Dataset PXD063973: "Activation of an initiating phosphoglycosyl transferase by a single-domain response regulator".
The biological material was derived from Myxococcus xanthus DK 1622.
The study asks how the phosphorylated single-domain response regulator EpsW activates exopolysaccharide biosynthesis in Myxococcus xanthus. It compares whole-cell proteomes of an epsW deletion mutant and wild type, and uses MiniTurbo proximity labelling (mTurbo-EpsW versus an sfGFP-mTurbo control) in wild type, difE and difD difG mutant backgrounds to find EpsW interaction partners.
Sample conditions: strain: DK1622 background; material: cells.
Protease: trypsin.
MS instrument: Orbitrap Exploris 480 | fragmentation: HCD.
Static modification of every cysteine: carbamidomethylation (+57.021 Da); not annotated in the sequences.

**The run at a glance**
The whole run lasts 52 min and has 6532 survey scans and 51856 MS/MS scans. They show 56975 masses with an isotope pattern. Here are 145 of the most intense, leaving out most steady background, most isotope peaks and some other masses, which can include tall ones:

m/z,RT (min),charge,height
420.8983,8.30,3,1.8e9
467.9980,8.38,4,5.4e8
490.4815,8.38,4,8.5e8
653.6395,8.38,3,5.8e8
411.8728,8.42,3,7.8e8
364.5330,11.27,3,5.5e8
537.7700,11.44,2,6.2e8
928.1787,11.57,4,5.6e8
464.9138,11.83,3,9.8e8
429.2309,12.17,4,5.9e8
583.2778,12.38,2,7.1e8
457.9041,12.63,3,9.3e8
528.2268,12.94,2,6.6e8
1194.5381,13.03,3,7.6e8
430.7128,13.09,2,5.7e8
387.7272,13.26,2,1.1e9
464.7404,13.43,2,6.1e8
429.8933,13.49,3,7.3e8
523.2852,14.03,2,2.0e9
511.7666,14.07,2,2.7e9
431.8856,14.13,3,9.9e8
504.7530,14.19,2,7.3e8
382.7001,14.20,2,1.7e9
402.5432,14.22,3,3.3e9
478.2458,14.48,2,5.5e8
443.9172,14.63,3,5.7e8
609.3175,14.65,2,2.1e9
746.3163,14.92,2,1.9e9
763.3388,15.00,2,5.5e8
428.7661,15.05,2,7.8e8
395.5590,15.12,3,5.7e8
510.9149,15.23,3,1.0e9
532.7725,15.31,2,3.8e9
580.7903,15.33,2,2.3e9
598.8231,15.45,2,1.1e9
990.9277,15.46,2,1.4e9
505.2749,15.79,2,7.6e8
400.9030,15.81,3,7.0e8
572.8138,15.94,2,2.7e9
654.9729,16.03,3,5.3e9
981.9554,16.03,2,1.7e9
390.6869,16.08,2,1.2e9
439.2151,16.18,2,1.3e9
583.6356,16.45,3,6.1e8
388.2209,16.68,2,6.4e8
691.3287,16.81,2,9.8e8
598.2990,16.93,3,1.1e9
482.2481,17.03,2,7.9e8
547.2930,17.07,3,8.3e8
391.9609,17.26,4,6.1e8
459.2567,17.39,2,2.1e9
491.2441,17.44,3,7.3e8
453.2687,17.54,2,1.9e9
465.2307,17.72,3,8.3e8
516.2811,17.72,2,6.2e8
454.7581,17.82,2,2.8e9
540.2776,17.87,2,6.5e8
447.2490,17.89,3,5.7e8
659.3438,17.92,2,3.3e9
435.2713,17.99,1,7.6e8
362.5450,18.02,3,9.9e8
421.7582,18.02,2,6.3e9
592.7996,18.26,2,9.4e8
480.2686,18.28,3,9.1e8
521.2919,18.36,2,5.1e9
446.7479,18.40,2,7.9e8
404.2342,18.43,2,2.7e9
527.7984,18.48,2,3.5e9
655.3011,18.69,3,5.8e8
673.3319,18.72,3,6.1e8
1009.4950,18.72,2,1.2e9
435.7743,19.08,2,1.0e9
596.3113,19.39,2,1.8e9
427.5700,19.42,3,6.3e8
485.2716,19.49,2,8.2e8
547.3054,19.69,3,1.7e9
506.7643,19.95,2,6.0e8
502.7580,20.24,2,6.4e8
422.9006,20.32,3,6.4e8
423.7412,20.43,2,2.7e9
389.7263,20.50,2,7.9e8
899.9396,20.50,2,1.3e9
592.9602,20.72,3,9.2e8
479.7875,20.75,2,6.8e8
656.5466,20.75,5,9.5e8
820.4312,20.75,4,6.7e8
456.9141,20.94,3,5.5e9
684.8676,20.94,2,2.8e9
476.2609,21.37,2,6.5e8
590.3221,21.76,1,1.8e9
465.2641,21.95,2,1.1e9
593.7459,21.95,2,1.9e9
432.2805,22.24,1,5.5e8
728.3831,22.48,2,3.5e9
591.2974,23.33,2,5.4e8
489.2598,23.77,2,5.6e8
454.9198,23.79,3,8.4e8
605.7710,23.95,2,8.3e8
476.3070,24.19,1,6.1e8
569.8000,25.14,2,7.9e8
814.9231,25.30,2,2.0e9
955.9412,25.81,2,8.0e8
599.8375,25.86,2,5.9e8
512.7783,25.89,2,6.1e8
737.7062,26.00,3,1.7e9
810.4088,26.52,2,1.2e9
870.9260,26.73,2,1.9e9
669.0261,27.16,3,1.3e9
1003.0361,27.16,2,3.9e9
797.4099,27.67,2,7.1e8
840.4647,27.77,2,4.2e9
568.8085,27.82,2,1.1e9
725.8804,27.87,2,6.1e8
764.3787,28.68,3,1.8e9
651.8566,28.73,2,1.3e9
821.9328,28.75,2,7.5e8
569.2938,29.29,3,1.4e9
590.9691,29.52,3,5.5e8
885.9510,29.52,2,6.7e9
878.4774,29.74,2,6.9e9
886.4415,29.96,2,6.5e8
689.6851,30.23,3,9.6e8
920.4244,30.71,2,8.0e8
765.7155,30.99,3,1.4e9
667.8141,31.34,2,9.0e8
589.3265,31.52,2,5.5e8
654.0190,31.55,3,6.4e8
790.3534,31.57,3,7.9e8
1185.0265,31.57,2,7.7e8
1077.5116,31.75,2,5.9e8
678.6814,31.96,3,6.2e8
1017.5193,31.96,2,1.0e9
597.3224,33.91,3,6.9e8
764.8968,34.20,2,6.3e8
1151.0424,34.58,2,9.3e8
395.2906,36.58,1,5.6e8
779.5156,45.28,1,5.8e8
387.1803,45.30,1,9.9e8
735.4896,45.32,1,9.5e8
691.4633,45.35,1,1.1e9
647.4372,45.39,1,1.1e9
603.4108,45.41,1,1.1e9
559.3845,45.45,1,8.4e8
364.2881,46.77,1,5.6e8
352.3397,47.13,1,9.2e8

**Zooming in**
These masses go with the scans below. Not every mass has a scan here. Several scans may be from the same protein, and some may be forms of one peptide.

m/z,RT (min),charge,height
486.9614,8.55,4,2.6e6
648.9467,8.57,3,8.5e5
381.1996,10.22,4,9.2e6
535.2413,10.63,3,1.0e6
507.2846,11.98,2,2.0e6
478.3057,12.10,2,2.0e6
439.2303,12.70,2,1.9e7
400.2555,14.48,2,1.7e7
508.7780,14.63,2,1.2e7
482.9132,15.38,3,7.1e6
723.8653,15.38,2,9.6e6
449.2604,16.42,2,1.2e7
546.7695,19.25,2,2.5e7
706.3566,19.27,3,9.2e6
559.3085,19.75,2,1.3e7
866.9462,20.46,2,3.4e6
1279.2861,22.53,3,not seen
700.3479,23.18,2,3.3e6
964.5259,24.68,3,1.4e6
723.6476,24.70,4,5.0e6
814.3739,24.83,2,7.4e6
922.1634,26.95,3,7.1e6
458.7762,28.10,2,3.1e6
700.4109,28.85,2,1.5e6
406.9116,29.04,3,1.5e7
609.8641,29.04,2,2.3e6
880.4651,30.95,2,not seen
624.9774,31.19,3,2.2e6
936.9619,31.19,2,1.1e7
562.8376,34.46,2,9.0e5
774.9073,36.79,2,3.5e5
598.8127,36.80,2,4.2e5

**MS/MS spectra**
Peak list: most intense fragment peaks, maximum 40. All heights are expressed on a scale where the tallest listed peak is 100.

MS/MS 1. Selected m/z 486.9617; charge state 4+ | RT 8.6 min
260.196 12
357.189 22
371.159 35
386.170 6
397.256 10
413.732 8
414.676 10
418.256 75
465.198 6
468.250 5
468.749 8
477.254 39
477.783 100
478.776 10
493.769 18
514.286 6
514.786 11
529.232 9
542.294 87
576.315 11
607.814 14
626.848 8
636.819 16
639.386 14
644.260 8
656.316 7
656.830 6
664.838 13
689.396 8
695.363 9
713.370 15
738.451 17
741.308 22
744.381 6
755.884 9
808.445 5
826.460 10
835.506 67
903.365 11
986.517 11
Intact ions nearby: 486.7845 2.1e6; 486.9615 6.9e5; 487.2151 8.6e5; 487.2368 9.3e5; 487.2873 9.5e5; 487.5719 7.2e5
Annotation:
- y(6)(2+), 371.159
- y(11)(3+), 386.170
- y(7)(2+), 414.676
- y(8)(2+), 465.198
- y(4), 529.232
- y(5), 644.260
- y(6), 741.308
- b(9), 903.365
Putative peptide: TGYHSQDGGITSPDGHCR, 0.90
Probably mixed in: HPVIEHLK (2+, m/z 486.78): y(2) 260.196, y(3) 397.256, b(5) 576.315, y(5) 639.386, b(6) 713.370, y(6) 738.451, b(7) 826.460, y(7) 835.506

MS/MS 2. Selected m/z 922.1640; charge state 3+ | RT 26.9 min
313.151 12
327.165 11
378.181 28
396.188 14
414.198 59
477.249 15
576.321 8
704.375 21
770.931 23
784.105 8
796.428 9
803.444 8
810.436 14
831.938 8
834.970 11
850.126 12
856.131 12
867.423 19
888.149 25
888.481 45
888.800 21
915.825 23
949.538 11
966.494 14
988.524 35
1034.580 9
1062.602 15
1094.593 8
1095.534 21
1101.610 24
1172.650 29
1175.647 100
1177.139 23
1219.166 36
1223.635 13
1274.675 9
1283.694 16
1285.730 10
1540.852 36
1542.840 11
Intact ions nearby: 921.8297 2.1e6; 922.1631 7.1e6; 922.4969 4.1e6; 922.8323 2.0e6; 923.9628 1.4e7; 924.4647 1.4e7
Annotation:
- int PQS, 313.151
- b(3), 327.165
- y(3), 378.181
- b(4)-H2O, 396.188
- b(4), 414.198
- y(4), 477.249
- y(5), 576.321
- y(6), 704.375
- y(15)(2+), 770.931
- b(16)(2+), 796.428
- y(7), 803.444
- b(17)(2+), 831.938
- y(16)(2+), 834.970
- b(9), 867.423
- y(26)(3+), 888.149
- b(18)(2+), 888.481
- prec-H2O(3+), 915.825
- b(10), 966.494
- y(9), 988.524
- y(21)(2+), 1062.602
- b(22)(2+), 1094.593
- b(11), 1095.534
- y(10), 1101.610
- y(11), 1172.650
- y(23)(2+), 1175.647
- y(24)(2+), 1219.166
- b(12), 1223.635
- y(25)-NH3(2+), 1274.675
- y(12), 1285.730
- y(15), 1540.852
Putative peptide: TPQSPEGGIVEKPGTIALANVQVVCAK via the M+1 peak, 0.98

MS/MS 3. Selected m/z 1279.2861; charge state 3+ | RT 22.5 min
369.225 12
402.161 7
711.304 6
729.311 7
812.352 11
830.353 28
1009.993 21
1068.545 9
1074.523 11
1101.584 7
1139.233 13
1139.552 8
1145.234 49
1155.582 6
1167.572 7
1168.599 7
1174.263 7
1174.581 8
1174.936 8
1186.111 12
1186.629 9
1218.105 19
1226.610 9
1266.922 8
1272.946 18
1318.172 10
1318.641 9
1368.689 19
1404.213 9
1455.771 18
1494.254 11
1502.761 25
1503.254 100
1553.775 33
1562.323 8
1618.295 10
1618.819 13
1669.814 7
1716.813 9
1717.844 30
Annotation:
- y(3), 369.225
- b(5), 402.161
- b(8)-H2O, 711.304
- b(8), 729.311
- b(9)-H2O, 812.352
- b(9), 830.353
- prec-NH3(3+), 1272.946
- y(31)-NH3(2+), 1494.254
- y(31)(2+), 1502.761
- y(31)(2+) 13C, 1503.254
- b(18)-H2O, 1669.814
- y(35)(2+), 1716.813
Putative peptide: AGDASPTETPTATSITSVEPTTEAGHVASPEASATAAPPR via the M+2 peak, 0.60; other, 0.40

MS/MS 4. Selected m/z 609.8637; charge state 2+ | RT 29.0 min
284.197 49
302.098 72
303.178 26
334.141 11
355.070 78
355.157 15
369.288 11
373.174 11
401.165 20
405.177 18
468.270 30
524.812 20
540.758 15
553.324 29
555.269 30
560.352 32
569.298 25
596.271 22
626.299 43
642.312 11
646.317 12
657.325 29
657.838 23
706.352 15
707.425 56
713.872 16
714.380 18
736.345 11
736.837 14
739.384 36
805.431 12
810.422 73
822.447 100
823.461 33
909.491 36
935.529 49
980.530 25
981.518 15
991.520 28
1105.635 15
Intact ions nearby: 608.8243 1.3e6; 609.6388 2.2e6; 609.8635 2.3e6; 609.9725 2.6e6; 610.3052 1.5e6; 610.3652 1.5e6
Annotation:
- b(3), 284.197
- y(8)(2+), 468.270
- y(9)(2+), 524.812
- y(10)(2+), 553.324
- y(5), 560.352
- y(6), 707.425
- y(7)-NH3, 805.431
- y(7), 822.447
- y(8), 935.529
- y(10), 1105.635
Putative peptide: LGLLDFGSIKR, 0.99
Probably mixed in: GDEVLGFEAVALAHDGAR (3+, m/z 609.64): b(3) 302.098, y(3) 303.178, b(4) 401.165, y(6) 626.299, y(7) 739.384, y(8) 810.422, y(9) 909.491, y(10) 980.530

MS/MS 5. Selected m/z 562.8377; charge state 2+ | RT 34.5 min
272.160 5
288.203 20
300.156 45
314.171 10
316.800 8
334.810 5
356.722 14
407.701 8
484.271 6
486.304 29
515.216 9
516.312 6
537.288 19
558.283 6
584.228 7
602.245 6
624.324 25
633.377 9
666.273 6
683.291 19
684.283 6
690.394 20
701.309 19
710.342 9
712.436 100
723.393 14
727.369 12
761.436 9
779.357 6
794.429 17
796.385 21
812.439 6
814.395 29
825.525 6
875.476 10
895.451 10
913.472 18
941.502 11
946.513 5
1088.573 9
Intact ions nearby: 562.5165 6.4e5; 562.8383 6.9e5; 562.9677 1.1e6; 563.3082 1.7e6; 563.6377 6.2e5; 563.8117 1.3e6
Annotation:
- a(3), 272.160
- y(2), 288.203
- b(3), 300.156
- y(6)(2+), 356.722
- y(4), 516.312
- y(6), 712.436
- y(7), 825.525
Putative peptide: GELLPVLDLR, 0.90

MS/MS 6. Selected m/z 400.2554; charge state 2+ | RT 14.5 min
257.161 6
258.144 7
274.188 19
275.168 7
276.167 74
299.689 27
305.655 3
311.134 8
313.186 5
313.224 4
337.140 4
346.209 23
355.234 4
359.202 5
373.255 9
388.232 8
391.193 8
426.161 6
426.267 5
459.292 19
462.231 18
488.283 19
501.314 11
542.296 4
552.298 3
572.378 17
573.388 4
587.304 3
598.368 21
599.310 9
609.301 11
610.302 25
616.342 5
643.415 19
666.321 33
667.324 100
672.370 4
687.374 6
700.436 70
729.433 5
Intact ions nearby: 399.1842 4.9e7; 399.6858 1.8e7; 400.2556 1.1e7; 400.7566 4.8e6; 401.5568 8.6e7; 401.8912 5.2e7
Annotation:
- y(2)-H2O, 257.161
- y(2)-NH3, 258.144
- int IAQ, 313.186
- y(3), 346.209
- int GALI, 355.234
- y(4), 459.292
- y(5), 572.378
- y(6), 643.415
- y(7), 700.436
Putative peptide: VGALIAQK, 0.99
Probably mixed in: MGFADTR (2+, m/z 399.18): y(2) 276.167, y(3) 391.193, y(4) 462.231, y(5) 609.301, y(6) 666.321

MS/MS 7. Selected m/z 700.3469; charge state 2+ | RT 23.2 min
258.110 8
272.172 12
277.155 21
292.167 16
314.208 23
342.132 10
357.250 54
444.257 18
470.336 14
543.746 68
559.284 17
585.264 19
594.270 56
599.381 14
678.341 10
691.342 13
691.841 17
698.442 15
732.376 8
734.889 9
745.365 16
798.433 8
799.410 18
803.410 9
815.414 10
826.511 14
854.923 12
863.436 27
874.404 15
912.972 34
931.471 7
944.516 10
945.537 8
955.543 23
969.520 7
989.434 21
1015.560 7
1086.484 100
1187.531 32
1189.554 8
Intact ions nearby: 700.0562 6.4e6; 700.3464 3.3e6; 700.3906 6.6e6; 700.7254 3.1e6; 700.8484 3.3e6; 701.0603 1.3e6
Annotation:
- y(2), 272.172
- b(3), 314.208
- int PDE, 342.132
- y(4), 444.257
- y(9)(2+), 543.746
- y(5), 559.284
- y(10)-H2O(2+), 585.264
- y(10)(2+), 594.270
- prec-H2O(2+), 691.342
- prec-H2O(2+) 13C, 691.841
- y(6), 745.365
- y(7), 874.404
- y(8), 989.434
- y(9), 1086.484
- y(10), 1187.531
Putative peptide: VLTPDEWDATPR, 0.99

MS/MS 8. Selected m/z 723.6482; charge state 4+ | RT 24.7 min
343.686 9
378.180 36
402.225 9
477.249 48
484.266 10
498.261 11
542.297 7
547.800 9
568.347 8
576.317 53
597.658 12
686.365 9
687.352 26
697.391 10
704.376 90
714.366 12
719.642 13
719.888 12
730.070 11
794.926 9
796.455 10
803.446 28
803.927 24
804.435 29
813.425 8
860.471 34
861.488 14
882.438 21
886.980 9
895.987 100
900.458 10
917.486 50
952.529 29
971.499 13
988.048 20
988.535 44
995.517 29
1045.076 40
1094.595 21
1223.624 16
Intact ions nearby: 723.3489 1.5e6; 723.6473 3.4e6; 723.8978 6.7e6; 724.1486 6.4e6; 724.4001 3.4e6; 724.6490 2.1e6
Annotation:
- y(3), 378.180
- y(7)(2+), 402.225
- y(4), 477.249
- b(10)(2+), 498.261
- b(5), 542.297
- b(11)(2+), 547.800
- y(5), 576.317
- b(18)(3+), 597.658
- y(6)-NH3, 687.352
- y(6), 704.376
- b(22)(3+), 730.070
- b(16)-H2O(2+), 794.926
- y(7), 803.446
- b(16)(2+), 803.927
- b(16)(2+) 13C, 804.435
- b(17)(2+), 860.471
- b(9), 882.438
- b(18)-H2O(2+), 886.980
- b(18)(2+), 895.987
- y(8)-NH3, 900.458
- y(8), 917.486
- b(19)(2+), 952.529
- y(9)-NH3, 971.499
- b(20)(2+), 988.048
- y(9), 988.535
- b(10), 995.517
- b(21)(2+), 1045.076
- b(11), 1094.595
- b(12), 1223.624
Putative peptide: KTPQSPEGGIVEKPGTIALANVQVVCAK, 0.99

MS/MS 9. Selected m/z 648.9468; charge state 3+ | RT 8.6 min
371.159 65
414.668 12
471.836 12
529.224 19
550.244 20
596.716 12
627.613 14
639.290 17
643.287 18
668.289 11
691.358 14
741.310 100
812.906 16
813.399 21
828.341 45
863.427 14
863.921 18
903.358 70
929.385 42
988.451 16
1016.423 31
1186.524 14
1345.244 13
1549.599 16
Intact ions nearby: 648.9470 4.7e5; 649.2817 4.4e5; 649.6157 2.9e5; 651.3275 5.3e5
The same neutral mass as scan 1, in a different charge state and at about the same time. The peaks in common include that scan's b(9), y(4), y(6), y(6)(2+) and y(7)(2+).
Annotation:
- y(6)(2+), 371.159
- y(7)(2+), 414.668
- y(4), 529.224
- y(10)(2+), 550.244
- y(6), 741.310
- y(7), 828.341
- b(9), 903.358
- y(8), 929.385
- b(10), 1016.423
- b(12)-H2O, 1186.524
Putative peptide: TGYHSQDGGITSPDGHCR, 0.90

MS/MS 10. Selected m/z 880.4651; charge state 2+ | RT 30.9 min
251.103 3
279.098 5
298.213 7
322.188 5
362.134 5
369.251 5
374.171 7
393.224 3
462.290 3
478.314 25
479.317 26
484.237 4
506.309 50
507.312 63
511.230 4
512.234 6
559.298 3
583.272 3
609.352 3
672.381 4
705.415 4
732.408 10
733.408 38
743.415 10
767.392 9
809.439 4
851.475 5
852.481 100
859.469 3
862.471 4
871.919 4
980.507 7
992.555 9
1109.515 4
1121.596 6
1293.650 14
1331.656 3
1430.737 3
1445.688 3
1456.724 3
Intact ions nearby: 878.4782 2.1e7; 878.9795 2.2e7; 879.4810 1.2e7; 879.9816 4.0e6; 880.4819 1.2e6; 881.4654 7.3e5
Annotation: none made
Putative peptide: no reliable match

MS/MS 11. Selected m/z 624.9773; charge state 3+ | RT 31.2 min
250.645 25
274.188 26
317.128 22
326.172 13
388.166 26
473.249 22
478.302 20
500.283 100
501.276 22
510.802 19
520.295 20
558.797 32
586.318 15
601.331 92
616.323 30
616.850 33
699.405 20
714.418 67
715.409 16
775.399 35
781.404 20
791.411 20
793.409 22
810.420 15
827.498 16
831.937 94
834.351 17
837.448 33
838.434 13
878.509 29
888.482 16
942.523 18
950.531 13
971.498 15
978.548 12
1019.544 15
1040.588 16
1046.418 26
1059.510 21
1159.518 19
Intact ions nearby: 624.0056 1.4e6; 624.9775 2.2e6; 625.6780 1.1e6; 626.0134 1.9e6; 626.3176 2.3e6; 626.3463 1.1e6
Annotation:
- y(4)(2+), 250.645
- y(2), 274.188
- b(3), 317.128
- int PDL, 326.172
- b(4), 388.166
- y(4), 500.283
- y(9)(2+), 520.295
- y(5), 601.331
- y(6), 714.418
- y(7), 827.498
- b(8), 834.351
- y(8), 942.523
- b(10), 1046.418
- b(11), 1159.518
Putative peptide: MGQAISMDPDLLTPEVR, 0.99

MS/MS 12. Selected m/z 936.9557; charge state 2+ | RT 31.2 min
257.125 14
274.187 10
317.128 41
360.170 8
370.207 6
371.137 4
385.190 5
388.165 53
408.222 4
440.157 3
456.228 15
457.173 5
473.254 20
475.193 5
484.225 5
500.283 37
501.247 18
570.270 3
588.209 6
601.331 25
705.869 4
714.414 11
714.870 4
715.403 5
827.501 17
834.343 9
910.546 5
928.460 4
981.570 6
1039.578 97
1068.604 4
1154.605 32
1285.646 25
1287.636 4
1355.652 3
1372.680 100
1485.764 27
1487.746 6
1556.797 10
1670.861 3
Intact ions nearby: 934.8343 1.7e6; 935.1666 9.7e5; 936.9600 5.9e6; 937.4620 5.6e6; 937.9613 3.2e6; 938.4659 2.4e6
The same neutral mass as scan 11, at another charge and at about the same time. Recurring here: scan 11's b(3), b(4), b(8), y(2), y(4), y(5), y(6) and y(7).
Annotation:
- int GQA, 257.125
- y(2), 274.187
- b(3), 317.128
- a(4), 360.170
- int GQAI, 370.207
- b(4)-NH3, 371.137
- b(4), 388.165
- a(5), 473.254
- b(5)-NH3, 484.225
- y(4), 500.283
- b(5), 501.247
- b(6)-H2O, 570.270
- y(5), 601.331
- y(6), 714.414
- y(7), 827.501
- b(8), 834.343
- y(9), 1039.578
- y(10), 1154.605
- y(11), 1285.646
- y(12), 1372.680
- y(13), 1485.764
- y(14), 1556.797
Putative peptide: MGQAISMDPDLLTPEVR, 0.90

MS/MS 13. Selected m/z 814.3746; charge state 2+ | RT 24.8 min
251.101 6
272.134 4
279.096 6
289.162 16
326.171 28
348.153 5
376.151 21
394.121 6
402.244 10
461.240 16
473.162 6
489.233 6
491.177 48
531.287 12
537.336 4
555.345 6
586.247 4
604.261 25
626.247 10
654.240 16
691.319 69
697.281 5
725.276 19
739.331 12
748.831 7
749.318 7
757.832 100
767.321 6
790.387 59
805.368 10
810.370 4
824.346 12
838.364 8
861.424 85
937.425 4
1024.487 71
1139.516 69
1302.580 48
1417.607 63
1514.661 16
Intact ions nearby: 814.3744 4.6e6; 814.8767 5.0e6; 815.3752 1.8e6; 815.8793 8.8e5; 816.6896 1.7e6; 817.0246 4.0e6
Annotation:
- int DY-CO, 251.101
- y(2)-NH3, 272.134
- int DY, 279.096
- y(2), 289.162
- b(3), 326.171
- int PDY, 376.151
- y(3), 402.244
- a(4), 461.240
- b(4), 489.233
- int PDYD, 491.177
- y(4), 531.287
- b(5)-H2O, 586.247
- b(5), 604.261
- int PDYDY, 654.240
- y(5), 691.319
- int PDYDYA, 725.276
- a(6), 739.331
- y(12)-H2O(2+), 748.831
- b(6)-H2O, 749.318
- y(12)(2+), 757.832
- b(6), 767.321
- y(6), 790.387
- prec-H2O(2+), 805.368
- a(7), 810.370
- b(7), 838.364
- y(7), 861.424
- b(8), 937.425
- y(8), 1024.487
- y(9), 1139.516
- y(10), 1302.580
- y(11), 1417.607
- y(12), 1514.661
Putative peptide: LPDYDYAVCEINR, 0.99

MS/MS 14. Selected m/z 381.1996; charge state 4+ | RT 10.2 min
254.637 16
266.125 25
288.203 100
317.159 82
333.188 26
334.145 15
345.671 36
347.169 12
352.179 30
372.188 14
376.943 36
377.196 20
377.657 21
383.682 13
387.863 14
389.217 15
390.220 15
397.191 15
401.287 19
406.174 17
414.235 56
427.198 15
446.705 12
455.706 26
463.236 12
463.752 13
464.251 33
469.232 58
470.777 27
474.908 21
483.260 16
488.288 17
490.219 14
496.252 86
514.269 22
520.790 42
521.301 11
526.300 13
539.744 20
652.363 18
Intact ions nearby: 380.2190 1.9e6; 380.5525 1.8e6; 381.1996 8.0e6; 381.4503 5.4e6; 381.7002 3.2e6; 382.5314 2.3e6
Annotation: none made
Putative peptide: no reliable match

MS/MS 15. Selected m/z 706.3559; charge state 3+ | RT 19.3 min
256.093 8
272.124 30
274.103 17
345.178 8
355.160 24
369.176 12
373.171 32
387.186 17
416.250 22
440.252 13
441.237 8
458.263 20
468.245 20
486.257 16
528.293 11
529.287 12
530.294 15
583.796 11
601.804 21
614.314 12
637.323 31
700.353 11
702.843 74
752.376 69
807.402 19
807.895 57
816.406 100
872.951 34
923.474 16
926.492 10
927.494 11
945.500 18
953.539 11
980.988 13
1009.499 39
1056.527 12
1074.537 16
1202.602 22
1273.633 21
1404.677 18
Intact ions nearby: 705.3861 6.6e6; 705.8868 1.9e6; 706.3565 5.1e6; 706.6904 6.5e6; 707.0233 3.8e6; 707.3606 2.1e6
Annotation:
- int GDT-H2O, 256.093
- b(3), 272.124
- int GDT, 274.103
- a(4), 345.178
- b(4)-H2O, 355.160
- b(4), 373.171
- int GDTI, 387.186
- y(4), 416.250
- a(5), 458.263
- b(5)-H2O, 468.245
- b(5), 486.257
- y(5), 530.294
- y(12)(2+), 601.804
- b(6), 614.314
- y(13)(2+), 637.323
- prec-H2O(3+), 700.353
- y(14)(2+), 702.843
- y(15)(2+), 752.376
- y(16)-H2O(2+), 807.402
- y(16)-NH3(2+), 807.895
- y(16)(2+), 816.406
- y(17)(2+), 872.951
- y(18)(2+), 923.474
- y(9)-H2O, 927.494
- y(9), 945.500
- y(19)(2+), 980.988
- y(20)(2+), 1009.499
- y(10)-H2O, 1056.527
- y(10), 1074.537
- y(12), 1202.602
- y(13), 1273.633
- y(14), 1404.677
Putative peptide: VGDTIQVMAGAEASEKNPATK, 0.99

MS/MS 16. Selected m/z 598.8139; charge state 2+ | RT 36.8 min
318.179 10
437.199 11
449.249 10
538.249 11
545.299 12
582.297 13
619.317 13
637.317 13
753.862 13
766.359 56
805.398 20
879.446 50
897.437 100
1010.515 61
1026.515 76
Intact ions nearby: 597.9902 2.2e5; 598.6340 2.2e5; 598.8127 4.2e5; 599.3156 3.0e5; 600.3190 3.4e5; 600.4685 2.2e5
Annotation:
- b(3), 318.179
- y(4), 437.199
- y(5), 538.249
- y(6)-H2O, 619.317
- y(6), 637.317
- y(7), 766.359
- y(8), 879.446
- b(8), 897.437
- b(9), 1010.515
- y(9), 1026.515
Putative peptide: AVFLEVTDLPA and a sodium ion in place of a proton (+21.982 Da), position not fixed by the fragments, 0.90

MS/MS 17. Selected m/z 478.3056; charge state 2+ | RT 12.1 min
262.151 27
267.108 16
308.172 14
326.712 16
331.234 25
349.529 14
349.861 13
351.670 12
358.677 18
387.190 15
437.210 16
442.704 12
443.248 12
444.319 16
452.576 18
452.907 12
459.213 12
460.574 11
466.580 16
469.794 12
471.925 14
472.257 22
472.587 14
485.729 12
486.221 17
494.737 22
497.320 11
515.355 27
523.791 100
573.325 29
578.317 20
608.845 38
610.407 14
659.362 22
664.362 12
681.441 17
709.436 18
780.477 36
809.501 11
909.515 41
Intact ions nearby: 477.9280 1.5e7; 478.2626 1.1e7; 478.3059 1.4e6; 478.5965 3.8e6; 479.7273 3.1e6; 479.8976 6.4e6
Annotation:
- prec-NH3(2+), 469.794
- b(5), 497.320
- b(6), 610.407
- b(7), 681.441
- b(8), 809.501
Putative peptide: RVGALIAQK, 0.90

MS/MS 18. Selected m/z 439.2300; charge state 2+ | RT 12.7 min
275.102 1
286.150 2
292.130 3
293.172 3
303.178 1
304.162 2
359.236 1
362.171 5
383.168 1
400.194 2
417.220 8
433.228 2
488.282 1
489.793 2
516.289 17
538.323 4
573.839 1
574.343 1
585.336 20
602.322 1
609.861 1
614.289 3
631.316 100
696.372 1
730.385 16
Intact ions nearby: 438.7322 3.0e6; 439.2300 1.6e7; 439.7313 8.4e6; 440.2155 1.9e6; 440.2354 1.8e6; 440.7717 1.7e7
Annotation:
- y(2)-NH3, 286.150
- y(2), 303.178
- b(3), 362.171
- y(3)-NH3, 400.194
- y(3), 417.220
- y(4), 516.289
- y(5)-NH3, 614.289
- y(5), 631.316
- y(6), 730.385
Putative peptide: FVDVNQR, 0.99

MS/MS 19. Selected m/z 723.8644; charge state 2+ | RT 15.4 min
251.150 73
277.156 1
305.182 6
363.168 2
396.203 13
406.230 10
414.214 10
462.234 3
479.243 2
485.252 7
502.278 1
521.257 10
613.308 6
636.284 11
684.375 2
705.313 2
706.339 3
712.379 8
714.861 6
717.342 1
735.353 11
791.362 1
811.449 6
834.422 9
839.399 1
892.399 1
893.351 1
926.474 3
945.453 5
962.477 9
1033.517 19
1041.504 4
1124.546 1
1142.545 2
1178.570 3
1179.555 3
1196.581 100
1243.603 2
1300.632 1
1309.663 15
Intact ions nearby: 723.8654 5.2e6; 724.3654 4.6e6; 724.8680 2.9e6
Annotation:
- b(2), 251.150
- int IY, 277.156
- y(3), 305.182
- int YAQ, 363.168
- b(3)-H2O, 396.203
- y(4), 406.230
- b(3), 414.214
- int YAQV, 462.234
- b(4), 485.252
- y(5), 521.257
- b(5), 613.308
- y(6), 636.284
- b(6), 712.379
- prec-H2O(2+), 714.861
- y(7)-H2O, 717.342
- y(7), 735.353
- b(7), 811.449
- y(8), 834.422
- b(8), 926.474
- y(9)-NH3, 945.453
- y(9), 962.477
- y(10), 1033.517
- b(9), 1041.504
- b(10)-H2O, 1124.546
- b(10), 1142.545
- y(11)-H2O, 1178.570
- y(11)-NH3, 1179.555
- y(11), 1196.581
- b(11), 1243.603
- y(12), 1309.663
Putative peptide: HIYAQVVDDTTGK, 0.99

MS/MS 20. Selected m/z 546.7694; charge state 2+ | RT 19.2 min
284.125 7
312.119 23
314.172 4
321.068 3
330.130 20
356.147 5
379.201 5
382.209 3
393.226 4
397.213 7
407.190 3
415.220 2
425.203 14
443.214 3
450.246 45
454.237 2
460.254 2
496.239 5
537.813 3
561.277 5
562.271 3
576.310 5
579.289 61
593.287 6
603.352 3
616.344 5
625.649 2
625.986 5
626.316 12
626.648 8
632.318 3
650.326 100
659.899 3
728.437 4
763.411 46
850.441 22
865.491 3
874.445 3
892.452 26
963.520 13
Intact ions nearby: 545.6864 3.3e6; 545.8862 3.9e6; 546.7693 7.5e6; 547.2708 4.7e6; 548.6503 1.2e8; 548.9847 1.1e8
Annotation:
- b(3)-H2O, 312.119
- int AEL, 314.172
- b(3), 330.130
- y(7)(2+), 382.209
- y(3), 393.226
- a(4), 415.220
- b(4)-H2O, 425.203
- b(4), 443.214
- y(4), 450.246
- b(5)-H2O, 496.239
- y(5)-H2O, 561.277
- y(5), 579.289
- y(6)-H2O, 632.318
- y(6), 650.326
- y(7), 763.411
- y(8)-H2O, 874.445
- y(8), 892.452
Putative peptide: EAELAEGFAR, 0.99

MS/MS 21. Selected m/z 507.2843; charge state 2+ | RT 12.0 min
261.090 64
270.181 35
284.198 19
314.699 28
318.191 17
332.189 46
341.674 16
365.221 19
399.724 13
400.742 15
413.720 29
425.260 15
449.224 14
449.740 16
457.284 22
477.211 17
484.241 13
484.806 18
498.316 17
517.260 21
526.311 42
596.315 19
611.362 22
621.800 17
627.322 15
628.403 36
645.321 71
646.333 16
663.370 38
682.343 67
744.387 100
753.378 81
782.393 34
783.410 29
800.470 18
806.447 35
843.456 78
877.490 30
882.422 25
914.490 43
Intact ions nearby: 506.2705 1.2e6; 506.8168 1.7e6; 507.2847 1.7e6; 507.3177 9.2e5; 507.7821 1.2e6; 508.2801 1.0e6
Annotation:
- b(3), 270.181
- y(8)-NH3(2+), 413.720
- y(5), 517.260
- y(6), 645.321
- y(7), 744.387
- b(8)-NH3, 753.378
- y(8), 843.456
- y(9), 914.490
Putative peptide: VAVVQDGTPK, 0.99

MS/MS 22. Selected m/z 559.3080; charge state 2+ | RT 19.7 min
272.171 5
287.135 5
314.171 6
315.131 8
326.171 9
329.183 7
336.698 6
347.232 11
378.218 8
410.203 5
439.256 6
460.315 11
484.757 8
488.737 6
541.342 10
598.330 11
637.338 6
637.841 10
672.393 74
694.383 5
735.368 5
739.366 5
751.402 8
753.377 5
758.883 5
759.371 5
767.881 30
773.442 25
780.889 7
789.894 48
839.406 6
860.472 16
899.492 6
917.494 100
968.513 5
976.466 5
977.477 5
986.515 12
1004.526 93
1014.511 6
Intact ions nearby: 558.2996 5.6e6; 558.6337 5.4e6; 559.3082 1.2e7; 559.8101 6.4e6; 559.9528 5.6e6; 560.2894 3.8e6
Annotation:
- int PDL, 326.171
- y(6)(2+), 336.698
- y(3), 347.232
- y(7)-H2O(2+), 378.218
- int PDLL, 439.256
- y(4), 460.315
- y(6), 672.393
- b(8)-H2O, 753.377
- y(7), 773.442
- y(8), 860.472
- y(9)-H2O, 899.492
- y(9), 917.494
- y(10)-H2O, 986.515
- y(10), 1004.526
Putative peptide: LSGSTPDLLSK, 0.99

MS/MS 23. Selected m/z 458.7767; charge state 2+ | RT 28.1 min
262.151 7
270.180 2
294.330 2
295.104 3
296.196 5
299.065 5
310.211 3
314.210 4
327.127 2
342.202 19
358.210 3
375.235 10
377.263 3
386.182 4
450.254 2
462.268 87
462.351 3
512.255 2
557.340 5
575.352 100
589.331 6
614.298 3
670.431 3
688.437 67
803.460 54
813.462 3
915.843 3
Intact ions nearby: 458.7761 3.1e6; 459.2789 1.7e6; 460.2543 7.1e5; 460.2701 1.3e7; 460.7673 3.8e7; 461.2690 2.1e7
Annotation:
- y(2), 262.151
- a(3), 314.210
- b(3), 342.202
- y(3)-NH3, 358.210
- y(3), 375.235
- y(4), 462.268
- y(5)-H2O, 557.340
- y(5), 575.352
- y(6)-H2O, 670.431
- y(6), 688.437
- y(7), 803.460
Putative peptide: LDILSLSR, 0.99

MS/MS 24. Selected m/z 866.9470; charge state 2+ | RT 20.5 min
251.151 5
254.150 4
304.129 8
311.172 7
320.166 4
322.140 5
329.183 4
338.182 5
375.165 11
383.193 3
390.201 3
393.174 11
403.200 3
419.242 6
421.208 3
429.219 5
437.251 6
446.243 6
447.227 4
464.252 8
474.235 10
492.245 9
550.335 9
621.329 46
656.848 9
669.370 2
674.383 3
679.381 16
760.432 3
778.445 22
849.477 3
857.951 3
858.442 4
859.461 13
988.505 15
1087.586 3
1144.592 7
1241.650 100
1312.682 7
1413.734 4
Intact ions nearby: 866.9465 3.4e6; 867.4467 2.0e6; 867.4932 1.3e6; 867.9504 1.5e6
Annotation:
- int PGV, 254.150
- int GYT-H2O, 304.129
- int GYT, 322.140
- int PGVE, 383.193
- int GYTA, 393.174
- b(4)-H2O, 403.200
- b(4), 421.208
- a(5), 464.252
- b(5)-H2O, 474.235
- b(5), 492.245
- y(12)(2+), 621.329
- y(13)(2+), 656.848
- y(6), 674.383
- y(8), 859.461
- y(9), 988.505
- y(11), 1144.592
- y(12), 1241.650
- y(13), 1312.682
- y(14), 1413.734
Putative peptide: VGYTAPGVEGQSEVIAR, 0.99

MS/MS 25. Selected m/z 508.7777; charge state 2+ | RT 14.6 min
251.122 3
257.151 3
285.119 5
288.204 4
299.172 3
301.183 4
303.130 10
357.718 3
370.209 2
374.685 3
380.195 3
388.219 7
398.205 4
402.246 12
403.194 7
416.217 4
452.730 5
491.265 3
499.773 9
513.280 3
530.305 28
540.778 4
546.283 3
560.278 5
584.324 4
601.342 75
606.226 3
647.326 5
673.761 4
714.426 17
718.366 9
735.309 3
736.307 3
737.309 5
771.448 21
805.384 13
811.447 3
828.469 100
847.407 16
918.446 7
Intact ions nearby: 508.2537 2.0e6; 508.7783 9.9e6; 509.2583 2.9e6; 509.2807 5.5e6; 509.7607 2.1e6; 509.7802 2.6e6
Annotation:
- b(4)-H2O, 285.119
- y(2), 288.204
- int GGLA, 299.172
- b(4), 303.130
- y(6)(2+), 357.718
- int GLAQ, 370.209
- a(5), 388.219
- b(5)-H2O, 398.205
- y(3), 402.246
- b(5), 416.217
- prec-H2O(2+), 499.773
- y(4)-NH3, 513.280
- y(4), 530.305
- y(5), 601.342
- y(6), 714.426
- y(7), 771.448
- y(8)-NH3, 811.447
- y(8), 828.469
Putative peptide: STGGLAQNLR, 0.99
Probably mixed in: VAEATNWAR (2+, m/z 509.26): y(4) 546.283, y(5) 647.326, y(6) 718.366, y(7) 847.407, y(8) 918.446

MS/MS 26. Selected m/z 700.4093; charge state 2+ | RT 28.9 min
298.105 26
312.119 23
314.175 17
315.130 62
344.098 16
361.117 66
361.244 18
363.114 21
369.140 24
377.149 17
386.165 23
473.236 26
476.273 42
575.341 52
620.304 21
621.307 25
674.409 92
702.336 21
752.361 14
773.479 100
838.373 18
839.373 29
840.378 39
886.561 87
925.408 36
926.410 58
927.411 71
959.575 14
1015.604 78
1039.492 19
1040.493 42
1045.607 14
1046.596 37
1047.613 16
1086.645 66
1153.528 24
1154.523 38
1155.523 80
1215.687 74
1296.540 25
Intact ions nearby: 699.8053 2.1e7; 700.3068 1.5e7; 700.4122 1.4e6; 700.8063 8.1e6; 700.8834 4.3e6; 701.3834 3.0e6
Annotation:
- y(5), 575.341
- y(10), 1045.607
- y(12), 1215.687
Putative peptide: LAGLSVQVGTDVLK, 0.60; other, 0.40
Probably mixed in: NMDLSSMFGGDPK (2+, m/z 699.81): b(3) 361.117, y(5) 473.236, y(6) 620.304, y(8) 838.373, y(9) 925.408

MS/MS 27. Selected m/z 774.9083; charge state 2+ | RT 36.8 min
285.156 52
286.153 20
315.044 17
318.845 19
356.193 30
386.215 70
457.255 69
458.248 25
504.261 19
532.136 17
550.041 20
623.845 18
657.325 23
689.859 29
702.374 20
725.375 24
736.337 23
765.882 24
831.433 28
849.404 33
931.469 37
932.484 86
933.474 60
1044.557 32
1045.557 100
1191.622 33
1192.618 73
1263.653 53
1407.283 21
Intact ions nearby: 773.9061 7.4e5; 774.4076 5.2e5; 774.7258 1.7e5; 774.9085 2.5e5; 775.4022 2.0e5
Annotation:
- b(4), 504.261
- b(8), 1045.557
Putative peptide: EAFRYLHKHYGK, 0.30; other, 0.70
Probably mixed in: GVQAFITEMLAPNR (2+, m/z 773.91): b(3) 285.156, b(4) 356.193, y(3) 386.215, y(4) 457.255, y(8) 931.469, y(9) 1044.557, y(10) 1191.622

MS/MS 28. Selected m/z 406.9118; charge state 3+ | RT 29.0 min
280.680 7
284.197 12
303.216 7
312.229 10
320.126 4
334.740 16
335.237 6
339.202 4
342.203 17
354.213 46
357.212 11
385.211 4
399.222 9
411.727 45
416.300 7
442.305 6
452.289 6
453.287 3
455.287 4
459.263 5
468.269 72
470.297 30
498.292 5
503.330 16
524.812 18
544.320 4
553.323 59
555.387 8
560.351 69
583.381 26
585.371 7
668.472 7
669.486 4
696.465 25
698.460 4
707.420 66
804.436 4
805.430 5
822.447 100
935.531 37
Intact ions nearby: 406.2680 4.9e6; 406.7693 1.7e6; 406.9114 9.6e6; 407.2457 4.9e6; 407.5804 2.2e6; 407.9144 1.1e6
The same neutral mass as scan 4, at another charge and at about the same time. Recurring here: that scan's b(3), y(5), y(6), y(7), y(8), y(8)(2+), y(9)(2+) and y(10)(2+).
Annotation:
- y(5)(2+), 280.680
- b(3), 284.197
- y(2), 303.216
- int DFG, 320.126
- int LLD, 342.203
- y(6)(2+), 354.213
- int GLLD, 399.222
- y(7)(2+), 411.727
- y(3), 416.300
- y(8)-H2O(2+), 459.263
- y(8)(2+), 468.269
- y(4), 503.330
- y(9)(2+), 524.812
- y(10)-H2O(2+), 544.320
- y(10)(2+), 553.323
- y(5), 560.351
- y(6), 707.420
- y(7)-H2O, 804.436
- y(7), 822.447
- y(8), 935.531
Putative peptide: LGLLDFGSIKR, 0.99

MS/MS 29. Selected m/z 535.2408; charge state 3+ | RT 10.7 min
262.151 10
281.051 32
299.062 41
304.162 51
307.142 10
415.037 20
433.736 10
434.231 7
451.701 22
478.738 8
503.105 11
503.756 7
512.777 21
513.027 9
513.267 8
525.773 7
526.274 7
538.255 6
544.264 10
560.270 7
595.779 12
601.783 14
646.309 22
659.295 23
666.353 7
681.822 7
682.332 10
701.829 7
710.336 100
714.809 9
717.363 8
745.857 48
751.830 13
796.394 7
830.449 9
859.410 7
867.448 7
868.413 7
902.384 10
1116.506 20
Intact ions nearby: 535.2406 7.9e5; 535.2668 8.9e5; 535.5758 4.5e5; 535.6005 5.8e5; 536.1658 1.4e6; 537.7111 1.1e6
Annotation:
- y(2), 304.162
- y(7)(2+), 434.231
- y(9)(2+), 544.264
- y(10)(2+), 601.783
- y(11)(2+), 659.295
- y(12)-NH3(2+), 714.809
- y(13)(2+), 751.830
- y(6), 796.394
- y(7), 867.448
Putative peptide: TGQDDGYANHQLER, 0.99

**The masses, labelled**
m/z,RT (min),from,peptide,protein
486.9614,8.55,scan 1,TGYHSQDGGITSPDGHCR,Polyketide synthase type I (Q1D6B6)
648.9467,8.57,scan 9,TGYHSQDGGITSPDGHCR,Polyketide synthase type I (Q1D6B6)
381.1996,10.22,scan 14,unlabelled,-
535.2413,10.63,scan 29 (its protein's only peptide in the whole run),TGQDDGYANHQLER,TPR domain protein (Q1CZI6) (rests on one peptide)
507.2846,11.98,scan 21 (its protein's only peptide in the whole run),VAVVQDGTPK,DnaK family protein (Q1D082) (rests on one peptide)
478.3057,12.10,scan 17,RVGALIAQK,rplR
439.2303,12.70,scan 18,FVDVNQR,ABC1 domain protein (Q1DED0)
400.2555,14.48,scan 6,VGALIAQK,rplR
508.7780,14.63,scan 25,STGGLAQNLR,ABC1 domain protein (Q1DED0)
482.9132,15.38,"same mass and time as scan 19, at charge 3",HIYAQVVDDTTGK,rplR
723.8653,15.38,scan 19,HIYAQVVDDTTGK,rplR
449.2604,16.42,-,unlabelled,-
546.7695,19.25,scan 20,EAELAEGFAR,ABC1 domain protein (Q1DED0)
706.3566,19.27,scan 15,VGDTIQVMAGAEASEKNPATK,rplX
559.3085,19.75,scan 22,LSGSTPDLLSK,ABC1 domain protein (Q1DED0)
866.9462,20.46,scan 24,VGYTAPGVEGQSEVIAR,Polyketide synthase type I (Q1D6B6)
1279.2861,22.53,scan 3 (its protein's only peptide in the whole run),AGDASPTETPTATSITSVEPTTEAGHVASPEASATAAPPR via the M+2 peak (uncertain),"DnaK family protein (Q1D082), if the peptide is right (rests on one peptide)"
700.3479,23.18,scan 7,VLTPDEWDATPR,"Chemotaxis protein, CheW (Q1CX11)"
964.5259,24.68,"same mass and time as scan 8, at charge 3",KTPQSPEGGIVEKPGTIALANVQVVCAK,rplX
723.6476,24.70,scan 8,KTPQSPEGGIVEKPGTIALANVQVVCAK,rplX
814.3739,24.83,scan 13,LPDYDYAVCEINR,ABC1 domain protein (Q1DED0)
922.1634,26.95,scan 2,TPQSPEGGIVEKPGTIALANVQVVCAK via the M+1 peak,rplX
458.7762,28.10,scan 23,LDILSLSR,ABC1 domain protein (Q1DED0)
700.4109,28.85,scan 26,LAGLSVQVGTDVLK (uncertain),"ABC1 domain protein (Q1DED0), if the peptide is right"
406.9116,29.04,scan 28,LGLLDFGSIKR,ABC1 domain protein (Q1DED0)
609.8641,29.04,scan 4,LGLLDFGSIKR,ABC1 domain protein (Q1DED0)
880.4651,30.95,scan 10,unlabelled,-
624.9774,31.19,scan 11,MGQAISMDPDLLTPEVR,ABC1 domain protein (Q1DED0)
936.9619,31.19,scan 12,MGQAISMDPDLLTPEVR,ABC1 domain protein (Q1DED0)
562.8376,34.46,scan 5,GELLPVLDLR,"Chemotaxis protein, CheW (Q1CX11)"
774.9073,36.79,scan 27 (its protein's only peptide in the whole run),EAFRYLHKHYGK (only a guess),"Lipoprotein (A0A7Y4MV08), if the peptide is right (rests on one peptide)"
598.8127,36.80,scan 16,"AVFLEVTDLPA and a sodium ion in place of a proton (+21.982 Da), position not fixed by the fragments",ABC1 domain protein (Q1DED0)

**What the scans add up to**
- Scans 1, 9 and 24: 2 peptides of Polyketide synthase type I (MXAN_3620, Q1D6B6). These scans cover residues 220-237 and 287-303 of its 1507 residues.
- Scans 2, 8 and 15: 3 peptides of Large ribosomal subunit protein uL24 (rplX, Q1D764). These scans cover residues 6-26 and 54-81 of its 111 residues.
- Scans 4, 11, 12, 13, 16, 18, 20, 22, 23, 25 and 28: 9 peptides of ABC1 domain protein (MXAN_0725, Q1DED0). These scans cover residues 40-50, 70-86, 203-212, 296-306, 311-317, 328-335, 365-377, 405-414 and 424-434 of its 434 residues. Scan 26 may belong here too.
- Scans 5 and 7: 2 peptides of Chemotaxis protein, CheW (MXAN_6947, Q1CX11). These scans cover residues 52-61 and 99-110 of its 159 residues.
- Scans 6, 17 and 19: 3 peptides of Large ribosomal subunit protein uL18 (rplR, Q1D759). These scans cover residues 36-48 and 74-82 of its 118 residues.